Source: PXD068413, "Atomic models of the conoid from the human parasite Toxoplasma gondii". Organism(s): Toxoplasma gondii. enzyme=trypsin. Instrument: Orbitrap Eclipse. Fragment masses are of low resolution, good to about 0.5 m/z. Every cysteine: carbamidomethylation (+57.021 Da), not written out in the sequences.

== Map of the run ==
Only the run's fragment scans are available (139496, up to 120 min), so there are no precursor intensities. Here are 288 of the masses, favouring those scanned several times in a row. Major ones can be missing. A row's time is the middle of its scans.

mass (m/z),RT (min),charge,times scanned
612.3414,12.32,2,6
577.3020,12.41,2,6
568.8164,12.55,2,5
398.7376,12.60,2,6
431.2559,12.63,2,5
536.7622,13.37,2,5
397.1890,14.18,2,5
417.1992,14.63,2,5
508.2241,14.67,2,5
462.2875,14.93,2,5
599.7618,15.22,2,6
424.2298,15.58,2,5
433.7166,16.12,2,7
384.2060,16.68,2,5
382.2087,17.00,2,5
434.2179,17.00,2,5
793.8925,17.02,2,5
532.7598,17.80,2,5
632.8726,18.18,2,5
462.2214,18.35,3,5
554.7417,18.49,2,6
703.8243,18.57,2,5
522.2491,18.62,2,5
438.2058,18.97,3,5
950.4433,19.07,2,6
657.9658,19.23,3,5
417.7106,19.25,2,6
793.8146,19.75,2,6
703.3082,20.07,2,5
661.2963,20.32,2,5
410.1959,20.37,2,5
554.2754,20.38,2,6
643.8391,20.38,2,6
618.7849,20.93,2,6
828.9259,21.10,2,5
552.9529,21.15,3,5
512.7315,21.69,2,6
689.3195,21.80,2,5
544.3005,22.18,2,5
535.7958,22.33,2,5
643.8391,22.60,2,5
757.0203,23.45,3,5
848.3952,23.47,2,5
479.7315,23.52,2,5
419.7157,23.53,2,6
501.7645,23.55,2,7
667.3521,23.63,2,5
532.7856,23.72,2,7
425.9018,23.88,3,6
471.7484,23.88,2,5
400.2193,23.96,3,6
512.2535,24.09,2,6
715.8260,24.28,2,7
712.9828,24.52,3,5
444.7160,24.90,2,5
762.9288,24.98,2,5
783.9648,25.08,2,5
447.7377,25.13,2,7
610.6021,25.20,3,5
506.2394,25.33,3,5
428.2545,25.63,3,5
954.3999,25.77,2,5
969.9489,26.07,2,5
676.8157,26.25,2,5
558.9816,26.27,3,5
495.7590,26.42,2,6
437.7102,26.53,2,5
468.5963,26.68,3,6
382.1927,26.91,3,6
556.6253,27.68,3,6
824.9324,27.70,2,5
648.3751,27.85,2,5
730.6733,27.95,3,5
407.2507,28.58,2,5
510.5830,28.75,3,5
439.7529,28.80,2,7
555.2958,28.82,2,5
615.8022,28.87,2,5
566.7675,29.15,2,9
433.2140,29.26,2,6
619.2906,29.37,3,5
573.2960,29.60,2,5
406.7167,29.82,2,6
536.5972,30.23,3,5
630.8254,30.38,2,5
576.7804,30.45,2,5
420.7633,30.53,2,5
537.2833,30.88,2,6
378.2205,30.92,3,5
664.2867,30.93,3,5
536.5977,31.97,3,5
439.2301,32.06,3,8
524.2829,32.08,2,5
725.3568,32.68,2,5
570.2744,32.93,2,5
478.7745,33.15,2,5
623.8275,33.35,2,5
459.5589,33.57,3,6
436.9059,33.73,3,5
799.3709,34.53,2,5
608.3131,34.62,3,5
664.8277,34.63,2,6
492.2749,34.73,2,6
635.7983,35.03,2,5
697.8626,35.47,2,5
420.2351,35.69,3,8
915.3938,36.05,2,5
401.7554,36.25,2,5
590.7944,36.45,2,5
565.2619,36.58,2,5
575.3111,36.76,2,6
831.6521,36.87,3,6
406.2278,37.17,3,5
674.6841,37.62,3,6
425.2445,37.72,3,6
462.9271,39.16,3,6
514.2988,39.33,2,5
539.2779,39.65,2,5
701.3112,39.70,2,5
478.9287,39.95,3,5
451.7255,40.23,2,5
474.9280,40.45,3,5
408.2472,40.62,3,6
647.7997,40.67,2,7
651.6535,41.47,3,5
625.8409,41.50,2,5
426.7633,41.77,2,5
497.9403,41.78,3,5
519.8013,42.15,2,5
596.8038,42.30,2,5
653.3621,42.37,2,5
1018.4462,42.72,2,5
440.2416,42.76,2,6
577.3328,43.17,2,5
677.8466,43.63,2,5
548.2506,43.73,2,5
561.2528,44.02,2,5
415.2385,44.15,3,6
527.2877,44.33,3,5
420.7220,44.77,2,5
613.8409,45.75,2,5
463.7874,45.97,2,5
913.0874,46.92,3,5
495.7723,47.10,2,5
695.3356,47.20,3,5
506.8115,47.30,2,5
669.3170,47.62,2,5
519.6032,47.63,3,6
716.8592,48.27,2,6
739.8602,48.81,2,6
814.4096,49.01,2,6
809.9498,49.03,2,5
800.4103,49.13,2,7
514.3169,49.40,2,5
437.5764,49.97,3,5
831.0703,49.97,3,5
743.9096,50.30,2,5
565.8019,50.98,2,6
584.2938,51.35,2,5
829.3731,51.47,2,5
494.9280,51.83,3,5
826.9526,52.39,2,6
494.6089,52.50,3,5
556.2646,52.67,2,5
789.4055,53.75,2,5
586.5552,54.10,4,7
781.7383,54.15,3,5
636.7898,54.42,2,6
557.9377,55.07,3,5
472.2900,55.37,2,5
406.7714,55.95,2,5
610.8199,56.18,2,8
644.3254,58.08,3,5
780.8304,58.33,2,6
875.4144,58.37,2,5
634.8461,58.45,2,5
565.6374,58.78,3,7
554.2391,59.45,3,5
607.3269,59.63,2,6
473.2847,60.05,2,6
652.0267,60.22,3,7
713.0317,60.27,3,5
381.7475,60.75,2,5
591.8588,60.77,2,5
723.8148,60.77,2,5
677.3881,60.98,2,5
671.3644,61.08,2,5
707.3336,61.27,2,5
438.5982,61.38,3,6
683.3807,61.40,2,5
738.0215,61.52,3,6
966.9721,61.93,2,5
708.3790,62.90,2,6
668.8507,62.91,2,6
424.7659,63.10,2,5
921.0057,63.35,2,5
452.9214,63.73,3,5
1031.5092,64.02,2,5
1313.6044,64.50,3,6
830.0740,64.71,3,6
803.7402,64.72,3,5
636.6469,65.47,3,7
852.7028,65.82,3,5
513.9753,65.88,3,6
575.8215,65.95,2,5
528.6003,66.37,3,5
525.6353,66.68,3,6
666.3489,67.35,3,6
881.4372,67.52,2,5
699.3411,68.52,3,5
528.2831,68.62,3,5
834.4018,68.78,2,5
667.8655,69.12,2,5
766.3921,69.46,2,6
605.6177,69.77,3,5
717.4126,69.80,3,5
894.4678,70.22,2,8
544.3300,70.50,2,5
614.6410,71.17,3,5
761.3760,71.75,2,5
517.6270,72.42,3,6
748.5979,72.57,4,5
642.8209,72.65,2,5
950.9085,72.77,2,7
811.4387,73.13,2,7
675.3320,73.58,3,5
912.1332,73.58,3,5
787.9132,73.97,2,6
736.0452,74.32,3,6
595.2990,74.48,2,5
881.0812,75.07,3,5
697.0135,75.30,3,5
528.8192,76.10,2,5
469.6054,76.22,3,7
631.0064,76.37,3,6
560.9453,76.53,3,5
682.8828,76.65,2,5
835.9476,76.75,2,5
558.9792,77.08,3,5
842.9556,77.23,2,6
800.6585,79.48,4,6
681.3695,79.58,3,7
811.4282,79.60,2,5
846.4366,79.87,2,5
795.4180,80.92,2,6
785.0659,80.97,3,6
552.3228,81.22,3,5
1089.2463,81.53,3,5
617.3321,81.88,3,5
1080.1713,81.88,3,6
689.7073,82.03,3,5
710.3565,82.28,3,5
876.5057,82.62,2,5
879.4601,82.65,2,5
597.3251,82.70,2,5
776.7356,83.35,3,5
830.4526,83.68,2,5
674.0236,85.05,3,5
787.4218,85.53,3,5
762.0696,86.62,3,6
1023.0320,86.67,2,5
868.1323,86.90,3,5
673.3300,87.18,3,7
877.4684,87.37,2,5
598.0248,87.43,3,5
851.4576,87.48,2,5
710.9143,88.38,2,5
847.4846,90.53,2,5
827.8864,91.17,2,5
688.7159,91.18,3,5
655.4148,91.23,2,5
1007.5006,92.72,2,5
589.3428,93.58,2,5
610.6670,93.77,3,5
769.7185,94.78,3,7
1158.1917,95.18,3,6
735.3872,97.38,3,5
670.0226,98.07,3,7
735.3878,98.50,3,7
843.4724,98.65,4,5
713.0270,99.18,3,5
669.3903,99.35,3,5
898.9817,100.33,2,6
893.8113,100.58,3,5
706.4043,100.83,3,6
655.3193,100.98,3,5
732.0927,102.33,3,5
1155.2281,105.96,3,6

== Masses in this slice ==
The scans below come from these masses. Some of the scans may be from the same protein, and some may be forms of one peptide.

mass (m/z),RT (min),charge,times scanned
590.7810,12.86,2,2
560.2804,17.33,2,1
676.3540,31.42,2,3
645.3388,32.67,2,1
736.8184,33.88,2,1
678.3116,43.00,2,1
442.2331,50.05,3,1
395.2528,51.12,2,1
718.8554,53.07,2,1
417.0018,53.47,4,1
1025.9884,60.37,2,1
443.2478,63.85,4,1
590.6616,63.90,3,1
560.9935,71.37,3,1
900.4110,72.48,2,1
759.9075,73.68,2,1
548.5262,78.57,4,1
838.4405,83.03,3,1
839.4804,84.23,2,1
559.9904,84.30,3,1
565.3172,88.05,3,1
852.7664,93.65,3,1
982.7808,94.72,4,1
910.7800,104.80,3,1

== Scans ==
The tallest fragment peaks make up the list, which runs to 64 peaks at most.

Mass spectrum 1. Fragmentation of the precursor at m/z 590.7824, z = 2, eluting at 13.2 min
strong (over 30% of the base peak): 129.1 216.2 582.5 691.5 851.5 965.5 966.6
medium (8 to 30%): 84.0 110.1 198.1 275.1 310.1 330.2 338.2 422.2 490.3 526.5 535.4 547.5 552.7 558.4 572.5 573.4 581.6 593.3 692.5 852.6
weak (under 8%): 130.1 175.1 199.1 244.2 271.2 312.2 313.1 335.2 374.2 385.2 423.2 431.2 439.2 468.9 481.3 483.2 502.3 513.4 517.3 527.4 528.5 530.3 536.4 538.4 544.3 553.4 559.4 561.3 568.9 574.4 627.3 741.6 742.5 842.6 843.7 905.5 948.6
First choice: SKNCVGISCR (confidence 99%)
Explained peaks:
y1: 175.1
b2-H2O: 198.1
b2: 216.2
b3-H2O: 312.2
b3: 330.2
y2: 335.2
y3: 422.2
y3+i: 423.2
b4: 490.3
y4-H2O: 517.3
y4: 535.4
y9²⁺: 547.5
a5: 561.3
p-H2O²⁺: 581.6
y6: 691.5
y6+i: 692.5
y7: 851.5
y7+i: 852.6
y8-NH3: 948.6
y8: 965.5
y8+i: 966.6

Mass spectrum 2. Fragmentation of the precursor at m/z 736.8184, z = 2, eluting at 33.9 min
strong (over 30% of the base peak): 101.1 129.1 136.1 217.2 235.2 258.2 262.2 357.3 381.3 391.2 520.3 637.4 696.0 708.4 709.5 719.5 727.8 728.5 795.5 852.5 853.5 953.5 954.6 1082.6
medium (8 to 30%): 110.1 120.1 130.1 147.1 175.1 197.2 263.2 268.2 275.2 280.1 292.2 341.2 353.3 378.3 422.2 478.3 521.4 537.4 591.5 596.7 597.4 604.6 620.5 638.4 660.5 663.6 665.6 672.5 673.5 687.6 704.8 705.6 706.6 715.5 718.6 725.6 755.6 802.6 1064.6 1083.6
First choice: DFQETGSAPYDSR (confidence 99%)
Explained peaks:
F immonium: 120.1
Y immonium: 136.1
y1: 175.1
a2: 235.2
y2: 262.2
b2: 263.2
b3: 391.2
b4: 520.3
y5-NH3: 620.5
y5: 637.4
y5+i: 638.4
y6: 708.4
p-H2O²⁺: 727.8
y7: 795.5
y8: 852.5
y8+i: 853.5
y9: 953.5
y9+i: 954.6
y10-H2O: 1064.6
y10: 1082.6
y10+i: 1083.6

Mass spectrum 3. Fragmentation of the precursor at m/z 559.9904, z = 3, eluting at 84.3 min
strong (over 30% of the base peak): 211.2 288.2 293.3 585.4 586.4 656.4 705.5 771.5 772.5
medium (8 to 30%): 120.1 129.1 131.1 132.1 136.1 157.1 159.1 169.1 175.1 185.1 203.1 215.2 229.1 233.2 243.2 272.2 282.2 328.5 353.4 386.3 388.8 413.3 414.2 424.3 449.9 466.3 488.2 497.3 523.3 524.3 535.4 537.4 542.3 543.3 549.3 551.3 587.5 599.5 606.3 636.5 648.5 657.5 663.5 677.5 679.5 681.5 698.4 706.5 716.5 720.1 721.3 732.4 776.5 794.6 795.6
First choice: LPALAAVSAIDAPAELR (confidence 99%)
Explained peaks:
y1-H2O: 157.1
y1: 175.1
b2: 211.2
b3: 282.2
y2: 288.2
y5²⁺: 293.3
b5: 466.3
y4: 488.2
b6: 537.4
y5: 585.4
y5+i: 586.4
b7: 636.5
y6: 656.4
y6+i: 657.5
b8-H2O: 705.5
b8-H2O+i: 706.5
y7: 771.5
y7+i: 772.5
b9-H2O: 776.5
b9: 794.6

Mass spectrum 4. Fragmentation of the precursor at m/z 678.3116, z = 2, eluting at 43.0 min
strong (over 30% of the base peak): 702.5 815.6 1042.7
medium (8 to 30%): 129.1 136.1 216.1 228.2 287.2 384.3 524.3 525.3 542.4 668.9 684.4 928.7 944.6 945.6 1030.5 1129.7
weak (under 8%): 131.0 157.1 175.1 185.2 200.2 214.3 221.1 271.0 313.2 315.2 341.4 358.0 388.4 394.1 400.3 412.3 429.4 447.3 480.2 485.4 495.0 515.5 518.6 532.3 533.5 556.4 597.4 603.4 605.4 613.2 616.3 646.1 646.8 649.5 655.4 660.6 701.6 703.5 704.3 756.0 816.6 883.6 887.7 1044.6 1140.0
First choice: no reliable match

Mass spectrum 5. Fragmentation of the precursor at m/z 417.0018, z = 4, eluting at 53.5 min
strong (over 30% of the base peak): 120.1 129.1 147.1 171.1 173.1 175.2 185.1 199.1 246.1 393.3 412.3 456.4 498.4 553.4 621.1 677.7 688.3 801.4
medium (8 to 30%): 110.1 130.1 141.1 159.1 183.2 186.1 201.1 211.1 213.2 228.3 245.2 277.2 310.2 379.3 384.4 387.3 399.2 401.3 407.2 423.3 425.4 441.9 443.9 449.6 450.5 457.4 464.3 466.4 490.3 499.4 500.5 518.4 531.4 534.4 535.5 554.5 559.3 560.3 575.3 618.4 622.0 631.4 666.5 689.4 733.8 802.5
First choice: VVLIGDHHQLPPIVK (confidence 99%)
Explained peaks:
H immonium: 110.1
y1-H2O: 129.1
y1: 147.1
a2: 171.1
b2: 199.1
y2: 246.1
y5²⁺: 277.2
y4: 456.4
y8²⁺: 466.4
b9²⁺: 500.5
y5: 553.4
y5+i: 554.5
y11²⁺: 621.1
y6: 666.5
y12²⁺: 677.7

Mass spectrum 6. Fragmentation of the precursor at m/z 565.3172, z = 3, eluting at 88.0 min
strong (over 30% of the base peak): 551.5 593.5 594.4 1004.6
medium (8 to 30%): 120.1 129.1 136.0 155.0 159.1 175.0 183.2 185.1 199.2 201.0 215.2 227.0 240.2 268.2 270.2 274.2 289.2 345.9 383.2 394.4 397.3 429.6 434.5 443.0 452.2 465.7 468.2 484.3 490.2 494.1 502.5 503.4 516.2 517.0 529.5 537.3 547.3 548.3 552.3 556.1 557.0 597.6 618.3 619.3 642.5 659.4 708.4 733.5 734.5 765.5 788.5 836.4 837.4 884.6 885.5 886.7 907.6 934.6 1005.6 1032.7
First choice: LRLPLPPAAFCWPR (confidence 99%)
Explained peaks:
F immonium: 120.1
W immonium: 159.1
y1: 175.0
b2: 270.2
b6²⁺: 345.9
b3 or y5²⁺: 383.2
b7²⁺: 394.4
b9²⁺: 465.7
y9²⁺: 551.5
b5: 593.5
b5+i: 594.4
y4: 618.3
y4+i: 619.3
y5: 765.5
y6: 836.4
y6+i: 837.4
y7: 907.6
y8: 1004.6
y8+i: 1005.6

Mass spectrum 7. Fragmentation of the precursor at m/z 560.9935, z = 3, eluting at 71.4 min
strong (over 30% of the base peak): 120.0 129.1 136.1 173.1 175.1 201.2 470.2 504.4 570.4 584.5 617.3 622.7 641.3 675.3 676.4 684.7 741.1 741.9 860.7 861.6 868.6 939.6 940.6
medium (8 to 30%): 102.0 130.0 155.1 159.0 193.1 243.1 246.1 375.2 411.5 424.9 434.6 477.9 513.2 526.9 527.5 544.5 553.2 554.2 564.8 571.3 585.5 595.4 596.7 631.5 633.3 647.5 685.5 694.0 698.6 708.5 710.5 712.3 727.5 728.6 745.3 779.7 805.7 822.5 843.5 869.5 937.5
First choice: AELSIDLAGLKPQVAR (confidence 99%)
Explained peaks:
a2: 173.1
y1: 175.1
b2: 201.2
y2: 246.1
y9²⁺: 470.2
y10²⁺: 526.9
y5: 570.4
y5+i: 571.3
y11²⁺: 584.5
y12²⁺: 641.3
y13²⁺: 684.7
y14²⁺: 741.1
y15²⁺: 805.7
y8: 868.6
y8+i: 869.5
y9: 939.6

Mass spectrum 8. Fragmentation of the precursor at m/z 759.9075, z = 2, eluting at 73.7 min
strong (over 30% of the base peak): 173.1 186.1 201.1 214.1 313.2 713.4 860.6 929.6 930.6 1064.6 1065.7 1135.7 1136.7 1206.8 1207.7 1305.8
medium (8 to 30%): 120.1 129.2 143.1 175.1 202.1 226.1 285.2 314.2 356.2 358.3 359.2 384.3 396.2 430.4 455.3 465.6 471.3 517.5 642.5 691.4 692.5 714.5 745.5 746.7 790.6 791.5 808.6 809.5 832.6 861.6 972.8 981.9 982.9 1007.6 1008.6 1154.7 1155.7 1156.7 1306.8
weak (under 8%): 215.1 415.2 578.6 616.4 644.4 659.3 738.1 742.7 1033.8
First choice: NVVAAGFFPVSAPSR (confidence 99%)
Explained peaks:
F immonium: 120.1
a2: 186.1
b2: 214.1
a3: 285.2
b3: 313.2
y3: 359.2
b4: 384.3
y4: 430.4
b5: 455.3
y5: 517.5
y6: 616.4
b7-NH3: 642.5
y13-H2O²⁺: 644.4
b7: 659.3
y7: 713.4
y7+i: 714.5
y8: 860.6
y8+i: 861.6
y9: 1007.6
y9+i: 1008.6
y10: 1064.6
y10+i: 1065.7
y11: 1135.7
y11+i: 1136.7
y12: 1206.8
y12+i: 1207.7
y13: 1305.8
y13+i: 1306.8

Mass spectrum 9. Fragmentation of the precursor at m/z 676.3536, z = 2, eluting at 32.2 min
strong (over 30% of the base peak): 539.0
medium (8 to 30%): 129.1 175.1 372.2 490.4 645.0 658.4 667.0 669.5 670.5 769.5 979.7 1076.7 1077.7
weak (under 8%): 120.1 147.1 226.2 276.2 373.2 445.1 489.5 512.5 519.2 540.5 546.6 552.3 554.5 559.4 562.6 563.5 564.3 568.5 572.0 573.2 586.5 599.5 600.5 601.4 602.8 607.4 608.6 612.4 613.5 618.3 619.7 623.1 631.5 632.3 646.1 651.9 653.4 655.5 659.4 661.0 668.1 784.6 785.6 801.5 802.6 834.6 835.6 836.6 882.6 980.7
First choice: FKPPISQTYDR (confidence 95%)
Explained peaks:
y1: 175.1
y8²⁺: 490.4
y9²⁺: 539.0
y4: 554.5
b6-NH3: 653.4
b6: 670.5
y6: 769.5
y8: 979.7
y8+i: 980.7
y9: 1076.7
y9+i: 1077.7

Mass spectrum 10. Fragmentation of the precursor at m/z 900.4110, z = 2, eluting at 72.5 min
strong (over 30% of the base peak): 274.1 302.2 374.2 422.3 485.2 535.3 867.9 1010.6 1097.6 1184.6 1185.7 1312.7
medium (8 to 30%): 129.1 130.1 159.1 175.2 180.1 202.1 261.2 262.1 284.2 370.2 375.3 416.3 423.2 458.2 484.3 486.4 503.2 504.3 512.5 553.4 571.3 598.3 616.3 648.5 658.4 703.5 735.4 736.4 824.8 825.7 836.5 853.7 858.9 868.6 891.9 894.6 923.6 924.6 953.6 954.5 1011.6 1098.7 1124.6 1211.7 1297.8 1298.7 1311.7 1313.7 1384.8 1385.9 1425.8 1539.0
First choice: DWNSLSSSSTSLICDK (confidence 99%)
Explained peaks:
y1-H2O: 129.1
W immonium: 159.1
a2: 274.1
b2-H2O: 284.2
b2: 302.2
b3: 416.3
y3: 422.3
y3+i: 423.2
b4-H2O: 485.2
b4-H2O+i: 486.4
b4: 503.2
b4+i: 504.3
y4: 535.3
b5-H2O: 598.3
b5: 616.3
y5: 648.5
b6: 703.5
y6: 735.4
y6+i: 736.4
y7: 836.5
y8: 923.6
y8+i: 924.6
y9: 1010.6
y9+i: 1011.6
y10: 1097.6
y10+i: 1098.7
a11: 1124.6
y11: 1184.6
y11+i: 1185.7
y12: 1297.8
y12+i: 1298.7
y13: 1384.8
y13+i: 1385.9

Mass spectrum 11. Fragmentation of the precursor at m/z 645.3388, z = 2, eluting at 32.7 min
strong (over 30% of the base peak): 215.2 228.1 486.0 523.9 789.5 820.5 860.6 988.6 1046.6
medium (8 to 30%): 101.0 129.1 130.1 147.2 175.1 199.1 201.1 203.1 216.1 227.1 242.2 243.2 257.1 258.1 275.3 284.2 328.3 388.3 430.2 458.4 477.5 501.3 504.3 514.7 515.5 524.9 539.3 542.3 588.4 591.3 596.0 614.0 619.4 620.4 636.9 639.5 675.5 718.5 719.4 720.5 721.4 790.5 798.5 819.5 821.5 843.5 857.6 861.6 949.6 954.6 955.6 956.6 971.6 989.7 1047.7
First choice: DSVQANSSLLQK (confidence 99%)
Explained peaks:
y1-H2O: 129.1
y1: 147.2
a2: 175.1
b2: 203.1
y2: 275.3
b3-H2O: 284.2
y3: 388.3
b4: 430.2
y9-H2O²⁺: 486.0
b5 or y4: 501.3
y5: 588.4
y6: 675.5
y7: 789.5
y7+i: 790.5
y8-NH3: 843.5
y8: 860.6
y8+i: 861.6
y9-NH3: 971.6
y9: 988.6
y9+i: 989.7

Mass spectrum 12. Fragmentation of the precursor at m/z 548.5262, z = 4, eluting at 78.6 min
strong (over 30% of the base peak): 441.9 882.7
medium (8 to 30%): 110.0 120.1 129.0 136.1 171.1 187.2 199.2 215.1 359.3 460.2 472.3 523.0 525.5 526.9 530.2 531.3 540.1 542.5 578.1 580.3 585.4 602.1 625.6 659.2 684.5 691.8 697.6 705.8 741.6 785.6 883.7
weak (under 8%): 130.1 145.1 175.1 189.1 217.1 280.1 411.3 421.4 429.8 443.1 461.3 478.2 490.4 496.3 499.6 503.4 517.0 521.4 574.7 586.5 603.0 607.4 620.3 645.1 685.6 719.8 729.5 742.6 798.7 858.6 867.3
First choice: TDTAAHLAYLLYHNFPSEK (confidence 99%)
Explained peaks:
H immonium: 110.0
F immonium: 120.1
y1-H2O: 129.0
Y immonium: 136.1
a2: 189.1
b2: 217.1
y7²⁺: 429.8
y4 or b5: 460.2
b15³⁺ or y14³⁺: 578.1
y5: 607.4
y16³⁺: 625.6
y17³⁺: 659.2
y18³⁺ or y11-NH3²⁺: 697.6
y11²⁺: 705.8
y12²⁺: 741.6
y7: 858.6

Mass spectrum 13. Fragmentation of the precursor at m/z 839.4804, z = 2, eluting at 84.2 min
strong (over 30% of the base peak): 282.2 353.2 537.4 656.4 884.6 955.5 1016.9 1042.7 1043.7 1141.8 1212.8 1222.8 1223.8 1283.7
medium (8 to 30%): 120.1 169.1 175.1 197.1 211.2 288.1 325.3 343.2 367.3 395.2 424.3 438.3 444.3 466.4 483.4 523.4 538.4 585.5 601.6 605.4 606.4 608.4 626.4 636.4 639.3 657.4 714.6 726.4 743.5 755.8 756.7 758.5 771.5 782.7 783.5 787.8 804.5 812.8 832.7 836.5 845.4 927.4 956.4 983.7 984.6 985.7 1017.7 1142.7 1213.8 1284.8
The same neutral mass as scan 3, in a different charge state and at about the same time. Recurring here: scan 3's b3, b5, b6, b7, y1, y5, y6 and y7.
First choice: LPALAAVSAIDAPAELR (confidence 99%)
Explained peaks:
y1: 175.1
b2: 211.2
b3: 282.2
a4: 367.3
b4: 395.2
b5: 466.4
b6: 537.4
b6+i: 538.4
y5: 585.5
a7: 608.4
b7: 636.4
y6: 656.4
y6+i: 657.4
y7: 771.5
y8: 884.6
y9: 955.5
y9+i: 956.4
y10: 1042.7
y10+i: 1043.7
y11: 1141.8
y11+i: 1142.7
y12: 1212.8
y12+i: 1213.8
y13: 1283.7
y13+i: 1284.8

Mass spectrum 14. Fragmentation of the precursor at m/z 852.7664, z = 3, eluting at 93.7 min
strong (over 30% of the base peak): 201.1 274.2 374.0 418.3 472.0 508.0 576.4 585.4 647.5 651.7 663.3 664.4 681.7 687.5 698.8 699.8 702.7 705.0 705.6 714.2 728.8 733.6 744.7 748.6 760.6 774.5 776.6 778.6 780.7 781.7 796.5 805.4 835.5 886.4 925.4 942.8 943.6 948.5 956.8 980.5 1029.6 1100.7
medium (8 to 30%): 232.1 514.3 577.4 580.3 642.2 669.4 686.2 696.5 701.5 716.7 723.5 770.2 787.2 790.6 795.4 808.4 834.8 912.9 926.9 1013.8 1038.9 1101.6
First choice: EALAEAELETEGNVASPPFVLDVR (confidence 90%)
Explained peaks:
b2: 201.1
y2: 274.2
b5: 514.3
b6: 585.4
y13²⁺: 686.2
b7-H2O: 696.5
y6: 748.6
y8: 942.8
y8+i: 943.6
y9: 1029.6
y10: 1100.7
y10+i: 1101.6

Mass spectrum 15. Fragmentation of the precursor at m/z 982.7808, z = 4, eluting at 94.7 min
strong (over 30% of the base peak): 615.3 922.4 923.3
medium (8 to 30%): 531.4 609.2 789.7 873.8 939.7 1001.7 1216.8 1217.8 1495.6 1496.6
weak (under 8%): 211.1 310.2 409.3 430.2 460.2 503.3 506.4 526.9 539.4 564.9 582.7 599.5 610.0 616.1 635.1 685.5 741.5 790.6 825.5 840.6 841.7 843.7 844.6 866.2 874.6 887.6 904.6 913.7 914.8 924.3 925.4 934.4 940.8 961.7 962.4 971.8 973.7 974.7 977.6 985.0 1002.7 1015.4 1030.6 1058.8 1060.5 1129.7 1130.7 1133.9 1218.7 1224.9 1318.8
First choice: FGLAAAPLVVPANFLSEDSSVPPAPPPHSFVPPRPPPR (confidence 90%)
Explained peaks:
b5: 460.2
b6: 531.4
b8: 741.5
y14²⁺: 789.7
b9: 840.6
b9+i: 841.7
y16²⁺: 873.8
y17²⁺: 922.4
b10: 939.7
b10+i: 940.8
y18²⁺: 971.8
y19²⁺: 1015.4
y20²⁺: 1058.8
y28²⁺: 1495.6

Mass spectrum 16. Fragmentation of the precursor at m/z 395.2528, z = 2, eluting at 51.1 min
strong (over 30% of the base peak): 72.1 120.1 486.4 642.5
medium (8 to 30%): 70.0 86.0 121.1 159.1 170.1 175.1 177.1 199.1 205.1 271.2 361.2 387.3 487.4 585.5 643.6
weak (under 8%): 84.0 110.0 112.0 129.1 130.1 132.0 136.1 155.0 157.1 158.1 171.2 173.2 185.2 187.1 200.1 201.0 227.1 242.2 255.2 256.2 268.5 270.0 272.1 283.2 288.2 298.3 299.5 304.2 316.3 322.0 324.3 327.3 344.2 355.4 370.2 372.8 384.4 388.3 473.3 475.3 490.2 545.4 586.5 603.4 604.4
First choice: FGVVVLR (confidence 99%)
Explained peaks:
V immonium: 72.1
L/I immonium: 86.0
y1-H2O: 157.1
y1-NH3: 158.1
y1: 175.1
a2: 177.1
b2-H2O: 187.1
b2: 205.1
y2-NH3: 271.2
y2: 288.2
b3: 304.2
y3: 387.3
y3+i: 388.3
y4: 486.4
y4+i: 487.4
y5: 585.5
y5+i: 586.5
y6: 642.5
y6+i: 643.6

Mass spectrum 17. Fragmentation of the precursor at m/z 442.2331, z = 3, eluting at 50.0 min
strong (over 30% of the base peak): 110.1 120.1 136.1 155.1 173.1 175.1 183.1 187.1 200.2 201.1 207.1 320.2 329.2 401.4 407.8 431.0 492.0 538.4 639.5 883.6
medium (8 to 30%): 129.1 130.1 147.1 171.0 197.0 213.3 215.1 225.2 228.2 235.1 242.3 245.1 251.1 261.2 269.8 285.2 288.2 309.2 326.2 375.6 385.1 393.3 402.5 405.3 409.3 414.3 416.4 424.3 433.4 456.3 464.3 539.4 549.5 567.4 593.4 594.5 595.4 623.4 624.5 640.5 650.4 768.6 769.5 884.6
First choice: NLDVDETHLLR (confidence 99%)
Explained peaks:
H immonium: 110.1
y1: 175.1
a2: 200.2
b2: 228.2
y4²⁺: 269.8
y2: 288.2
y5²⁺: 320.2
b3-NH3: 326.2
y6²⁺: 385.1
y3: 401.4
y3+i: 402.5
b4-H2O: 424.3
y8²⁺: 492.0
y4: 538.4
y9²⁺: 549.5
y5: 639.5
y5+i: 640.5
y6: 768.6
y6+i: 769.5
y7: 883.6
y7+i: 884.6

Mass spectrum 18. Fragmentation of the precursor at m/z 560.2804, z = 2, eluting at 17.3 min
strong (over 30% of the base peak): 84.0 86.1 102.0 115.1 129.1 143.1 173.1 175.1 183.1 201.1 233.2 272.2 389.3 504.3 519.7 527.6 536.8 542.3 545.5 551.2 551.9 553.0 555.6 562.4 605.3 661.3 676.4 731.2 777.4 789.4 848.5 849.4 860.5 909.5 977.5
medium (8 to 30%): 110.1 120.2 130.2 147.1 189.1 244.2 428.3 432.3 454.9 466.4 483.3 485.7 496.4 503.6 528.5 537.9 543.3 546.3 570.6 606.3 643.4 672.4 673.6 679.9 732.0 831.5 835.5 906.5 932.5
First choice: AAEATASELEK (confidence 99%)
Explained peaks:
L/I immonium: 86.1
a2: 115.1
y1-H2O: 129.1
b2: 143.1
y1: 147.1
a3: 244.2
b3: 272.2
y3: 389.3
p-H2O²⁺: 551.2
y5: 605.3
y5+i: 606.3
y6: 676.4
y7: 777.4
y8-NH3: 831.5
y8: 848.5
y8+i: 849.4
y9: 977.5

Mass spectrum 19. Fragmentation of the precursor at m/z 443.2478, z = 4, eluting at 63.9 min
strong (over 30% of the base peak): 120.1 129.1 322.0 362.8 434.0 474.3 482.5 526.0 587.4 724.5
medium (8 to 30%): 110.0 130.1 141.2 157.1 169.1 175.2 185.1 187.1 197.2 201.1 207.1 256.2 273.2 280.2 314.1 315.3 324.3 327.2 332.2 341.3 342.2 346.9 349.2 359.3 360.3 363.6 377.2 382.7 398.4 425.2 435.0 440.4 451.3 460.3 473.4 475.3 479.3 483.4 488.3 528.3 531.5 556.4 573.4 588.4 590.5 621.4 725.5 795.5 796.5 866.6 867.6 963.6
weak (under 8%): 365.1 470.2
First choice: LKPSFFSPAAHLDLAR (confidence 99%)
Explained peaks:
H immonium: 110.0
F immonium: 120.1
y1: 175.2
y9³⁺: 322.0
y3-H2O: 341.3
y3: 359.3
y6²⁺: 362.8
y7²⁺ or a4: 398.4
y8²⁺: 434.0
y4: 474.3
y4+i: 475.3
b9-H2O²⁺: 479.3
y9²⁺: 482.5
b9²⁺: 488.3
y10²⁺: 526.0
b5-NH3: 556.4
b5: 573.4
y5: 587.4
y5+i: 588.4
y6: 724.5
y6+i: 725.5
y7: 795.5
y7+i: 796.5
y8: 866.6
y8+i: 867.6
y9: 963.6

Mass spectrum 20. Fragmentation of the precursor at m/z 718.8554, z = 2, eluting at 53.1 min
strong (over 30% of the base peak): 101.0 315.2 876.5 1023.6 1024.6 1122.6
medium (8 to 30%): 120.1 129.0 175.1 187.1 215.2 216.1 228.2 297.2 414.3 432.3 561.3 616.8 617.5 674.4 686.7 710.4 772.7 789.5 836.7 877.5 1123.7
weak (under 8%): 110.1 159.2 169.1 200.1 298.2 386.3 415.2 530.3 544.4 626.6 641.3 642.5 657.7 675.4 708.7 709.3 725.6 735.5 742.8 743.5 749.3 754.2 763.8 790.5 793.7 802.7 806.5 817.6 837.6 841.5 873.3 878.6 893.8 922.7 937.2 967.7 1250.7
First choice: VSQVFSDLEQER (confidence 99%)
Explained peaks:
F immonium: 120.1
a2: 159.2
b2-H2O: 169.1
y1: 175.1
b2: 187.1
b3-H2O: 297.2
b3: 315.2
a4: 386.3
b4: 414.3
y3: 432.3
b5-NH3: 544.4
y4 or b5: 561.3
y10-H2O²⁺: 616.8
y5: 674.4
y5+i: 675.4
y6: 789.5
y6+i: 790.5
y7: 876.5
y7+i: 877.5
y8: 1023.6
y8+i: 1024.6
y9: 1122.6
y9+i: 1123.7
y10: 1250.7

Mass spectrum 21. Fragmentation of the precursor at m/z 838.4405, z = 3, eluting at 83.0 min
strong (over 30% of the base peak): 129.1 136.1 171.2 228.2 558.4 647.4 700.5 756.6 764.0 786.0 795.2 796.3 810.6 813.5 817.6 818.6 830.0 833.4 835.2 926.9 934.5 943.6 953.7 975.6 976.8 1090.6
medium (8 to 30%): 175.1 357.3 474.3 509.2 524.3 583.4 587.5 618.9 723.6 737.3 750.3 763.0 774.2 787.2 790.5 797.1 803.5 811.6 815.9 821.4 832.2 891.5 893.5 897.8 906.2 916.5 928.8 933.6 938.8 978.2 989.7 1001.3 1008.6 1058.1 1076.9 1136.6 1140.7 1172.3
First choice: AVATVDKYQGM(ox)QNDYILLSLVR (confidence 90%)
Explained peaks:
Y immonium: 136.1
b2: 171.2
y1: 175.1
y4: 474.3
y5: 587.5
y6: 700.5
y7: 813.5
y14²⁺: 833.4
y15-H2O²⁺: 906.2
y8: 976.8
y19²⁺: 1136.6
y20²⁺: 1172.3

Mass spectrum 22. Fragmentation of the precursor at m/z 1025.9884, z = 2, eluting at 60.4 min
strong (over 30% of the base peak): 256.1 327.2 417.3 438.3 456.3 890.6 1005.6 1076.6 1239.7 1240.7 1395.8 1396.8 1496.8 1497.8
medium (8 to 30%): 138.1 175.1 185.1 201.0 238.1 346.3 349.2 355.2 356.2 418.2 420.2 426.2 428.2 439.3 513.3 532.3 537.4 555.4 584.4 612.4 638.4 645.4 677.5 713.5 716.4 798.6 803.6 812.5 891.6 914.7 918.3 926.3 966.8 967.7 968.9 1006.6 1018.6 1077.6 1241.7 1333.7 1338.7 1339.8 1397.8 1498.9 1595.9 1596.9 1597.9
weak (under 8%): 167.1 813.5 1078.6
First choice: EAPSAVTGVYADSSALDAGGGR (confidence 99%)
Explained peaks:
y1: 175.1
y4: 346.3
y5: 417.3
y5+i: 418.2
a5: 428.2
b5-H2O: 438.3
b5-H2O+i: 439.3
b5: 456.3
y6: 532.3
b6-H2O: 537.4
b6: 555.4
b7-H2O: 638.4
y7: 645.4
b8: 713.5
y8: 716.4
y17²⁺: 798.6
y9: 803.6
b9: 812.5
y10: 890.6
y10+i: 891.6
y20²⁺: 926.3
y11: 1005.6
y11+i: 1006.6
y12: 1076.6
y12+i: 1077.6
y13: 1239.7
y13+i: 1240.7
y14: 1338.7
y14+i: 1339.8
y15: 1395.8
y15+i: 1396.8
y16: 1496.8
y16+i: 1497.8
y17: 1595.9
y17+i: 1596.9

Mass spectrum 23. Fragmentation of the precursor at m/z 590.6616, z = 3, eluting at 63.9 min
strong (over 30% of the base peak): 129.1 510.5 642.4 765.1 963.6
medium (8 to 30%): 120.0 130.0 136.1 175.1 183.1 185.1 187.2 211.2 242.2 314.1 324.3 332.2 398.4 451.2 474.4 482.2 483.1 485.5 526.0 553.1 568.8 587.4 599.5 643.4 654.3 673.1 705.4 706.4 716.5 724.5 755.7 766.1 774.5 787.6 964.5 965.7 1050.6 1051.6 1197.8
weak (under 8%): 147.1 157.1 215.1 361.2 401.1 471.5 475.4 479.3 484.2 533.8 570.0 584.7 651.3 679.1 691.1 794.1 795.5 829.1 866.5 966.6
Same neutral mass as scan 19, at another charge and at about the same time. The peaks in common include scan 19's y4, y5, y6, y7, y8, y9, y9²⁺ and y10²⁺.
First choice: LKPSFFSPAAHLDLAR (confidence 99%)
Explained peaks:
F immonium: 120.0
y1-H2O: 157.1
y1: 175.1
b2: 242.2
y7²⁺ or a4: 398.4
y4: 474.4
b9-H2O²⁺: 479.3
y9²⁺: 482.2
y14³⁺: 510.5
y10²⁺: 526.0
y15³⁺: 553.1
p-H2O³⁺: 584.7
y5: 587.4
y11²⁺: 599.5
y12²⁺: 673.1
y13²⁺: 716.5
y6: 724.5
y14²⁺: 765.1
y7: 795.5
y15²⁺: 829.1
y8: 866.5
y9: 963.6
y9+i: 964.5
y10: 1050.6
y10+i: 1051.6
y11: 1197.8

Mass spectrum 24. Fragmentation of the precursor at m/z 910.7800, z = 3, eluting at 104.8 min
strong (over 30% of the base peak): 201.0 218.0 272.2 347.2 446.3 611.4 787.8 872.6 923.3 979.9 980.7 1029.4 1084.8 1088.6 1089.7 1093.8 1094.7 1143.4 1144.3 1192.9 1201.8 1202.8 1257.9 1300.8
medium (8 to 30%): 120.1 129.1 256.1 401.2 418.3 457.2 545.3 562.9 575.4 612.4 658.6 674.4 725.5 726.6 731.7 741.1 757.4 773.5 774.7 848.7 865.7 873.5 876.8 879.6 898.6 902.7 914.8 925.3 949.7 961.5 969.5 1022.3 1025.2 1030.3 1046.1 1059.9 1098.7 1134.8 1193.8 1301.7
First choice: GCEVVEVLDEDGKVISEFNPLEPR (confidence 99%)
Explained peaks:
F immonium: 120.1
b2: 218.0
y2: 272.2
b3: 347.2
y3: 401.2
b4: 446.3
b5: 545.3
y5: 611.4
y5+i: 612.4
b6: 674.4
y6: 725.5
b7: 773.5
y15²⁺ or b16²⁺: 865.7
y7: 872.6
y7+i: 873.5
y16²⁺: 923.3
y17²⁺: 979.9
y18²⁺: 1029.4
y9: 1088.6
y9+i: 1089.7
y19²⁺: 1093.8
y20²⁺: 1143.4
y21²⁺: 1192.9
y10: 1201.8
y10+i: 1202.8
y11: 1300.8
y11+i: 1301.7

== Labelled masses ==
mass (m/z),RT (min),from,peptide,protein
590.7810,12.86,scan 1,SKNCVGISCR,Endoplasmic reticulum retention receptor (A0A125YGT5)
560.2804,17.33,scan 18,AAEATASELEK,Putative aquarius (A0A7J6JYH6)
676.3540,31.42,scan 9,FKPPISQTYDR,Endoplasmic reticulum retention receptor (A0A125YGT5)
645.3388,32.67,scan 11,DSVQANSSLLQK,"Pre-rRNA-processing protein PNO1, putative (S8FBU7)"
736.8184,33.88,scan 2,DFQETGSAPYDSR,"Pre-rRNA-processing protein PNO1, putative (S8FBU7)"
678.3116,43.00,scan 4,not assigned,-
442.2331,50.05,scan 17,NLDVDETHLLR,Putative aquarius (A0A7J6JYH6)
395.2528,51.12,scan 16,FGVVVLR,Putative aquarius (A0A7J6JYH6)
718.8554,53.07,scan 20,VSQVFSDLEQER,Putative aquarius (A0A7J6JYH6)
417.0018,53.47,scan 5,VVLIGDHHQLPPIVK,Putative aquarius (A0A7J6JYH6)
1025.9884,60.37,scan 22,EAPSAVTGVYADSSALDAGGGR,Putative aquarius (A0A7J6JYH6)
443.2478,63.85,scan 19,LKPSFFSPAAHLDLAR,Uncharacterized protein (A0A7J6K529)
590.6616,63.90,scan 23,LKPSFFSPAAHLDLAR,Uncharacterized protein (A0A7J6K529)
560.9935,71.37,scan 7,AELSIDLAGLKPQVAR,Putative aquarius (A0A7J6JYH6)
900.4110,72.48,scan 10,DWNSLSSSSTSLICDK,Uncharacterized protein (A0A7J6K529)
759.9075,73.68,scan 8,NVVAAGFFPVSAPSR,Uncharacterized protein (A0A7J6K529)
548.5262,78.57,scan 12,TDTAAHLAYLLYHNFPSEK,Putative aquarius (A0A7J6JYH6)
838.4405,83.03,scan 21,AVATVDKYQGM(ox)QNDYILLSLVR,Putative aquarius (A0A7J6JYH6)
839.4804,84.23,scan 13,LPALAAVSAIDAPAELR,Putative aquarius (A0A7J6JYH6)
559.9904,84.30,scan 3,LPALAAVSAIDAPAELR,Putative aquarius (A0A7J6JYH6)
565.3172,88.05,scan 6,LRLPLPPAAFCWPR,Uncharacterized protein (A0A7J6K529)
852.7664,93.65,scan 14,EALAEAELETEGNVASPPFVLDVR,Putative aquarius (A0A7J6JYH6)
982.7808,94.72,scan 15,FGLAAAPLVVPANFLSEDSSVPPAPPPHSFVPPRPPPR,Putative aquarius (A0A7J6JYH6)
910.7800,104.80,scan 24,GCEVVEVLDEDGKVISEFNPLEPR,Putative aquarius (A0A7J6JYH6)

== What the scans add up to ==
- Scans 1 and 9: 2 peptides of Endoplasmic reticulum retention receptor (TGME49_256000, A0A125YGT5). These scans cover residues 28-37 and 82-92 of its 223 residues.
- Scans 2 and 11: 2 peptides of Pre-rRNA-processing protein PNO1, putative (TGME49_220490, S8FBU7). These scans cover residues 25-37 and 164-175 of its 295 residues.
- Scans 3, 5, 7, 12, 13, 14, 15, 16, 17, 18, 20, 21, 22 and 24: 13 peptides of Putative aquarius (TGRH88_053420, A0A7J6JYH6). These scans cover residues 161-171, 712-728, 885-906, 942-957, 997-1027, 1139-1162, 1233-1251, 1271-1281, 1413-1424, 1602-1616, 1767-1788 and 1948-1985 of its 2259 residues.
- Scans 6, 8, 10, 19 and 23: 4 peptides of Uncharacterized protein (TGRH88_079600, A0A7J6K529). These scans cover residues 1330-1343, 1353-1384 and 1413-1427 of its 1610 residues.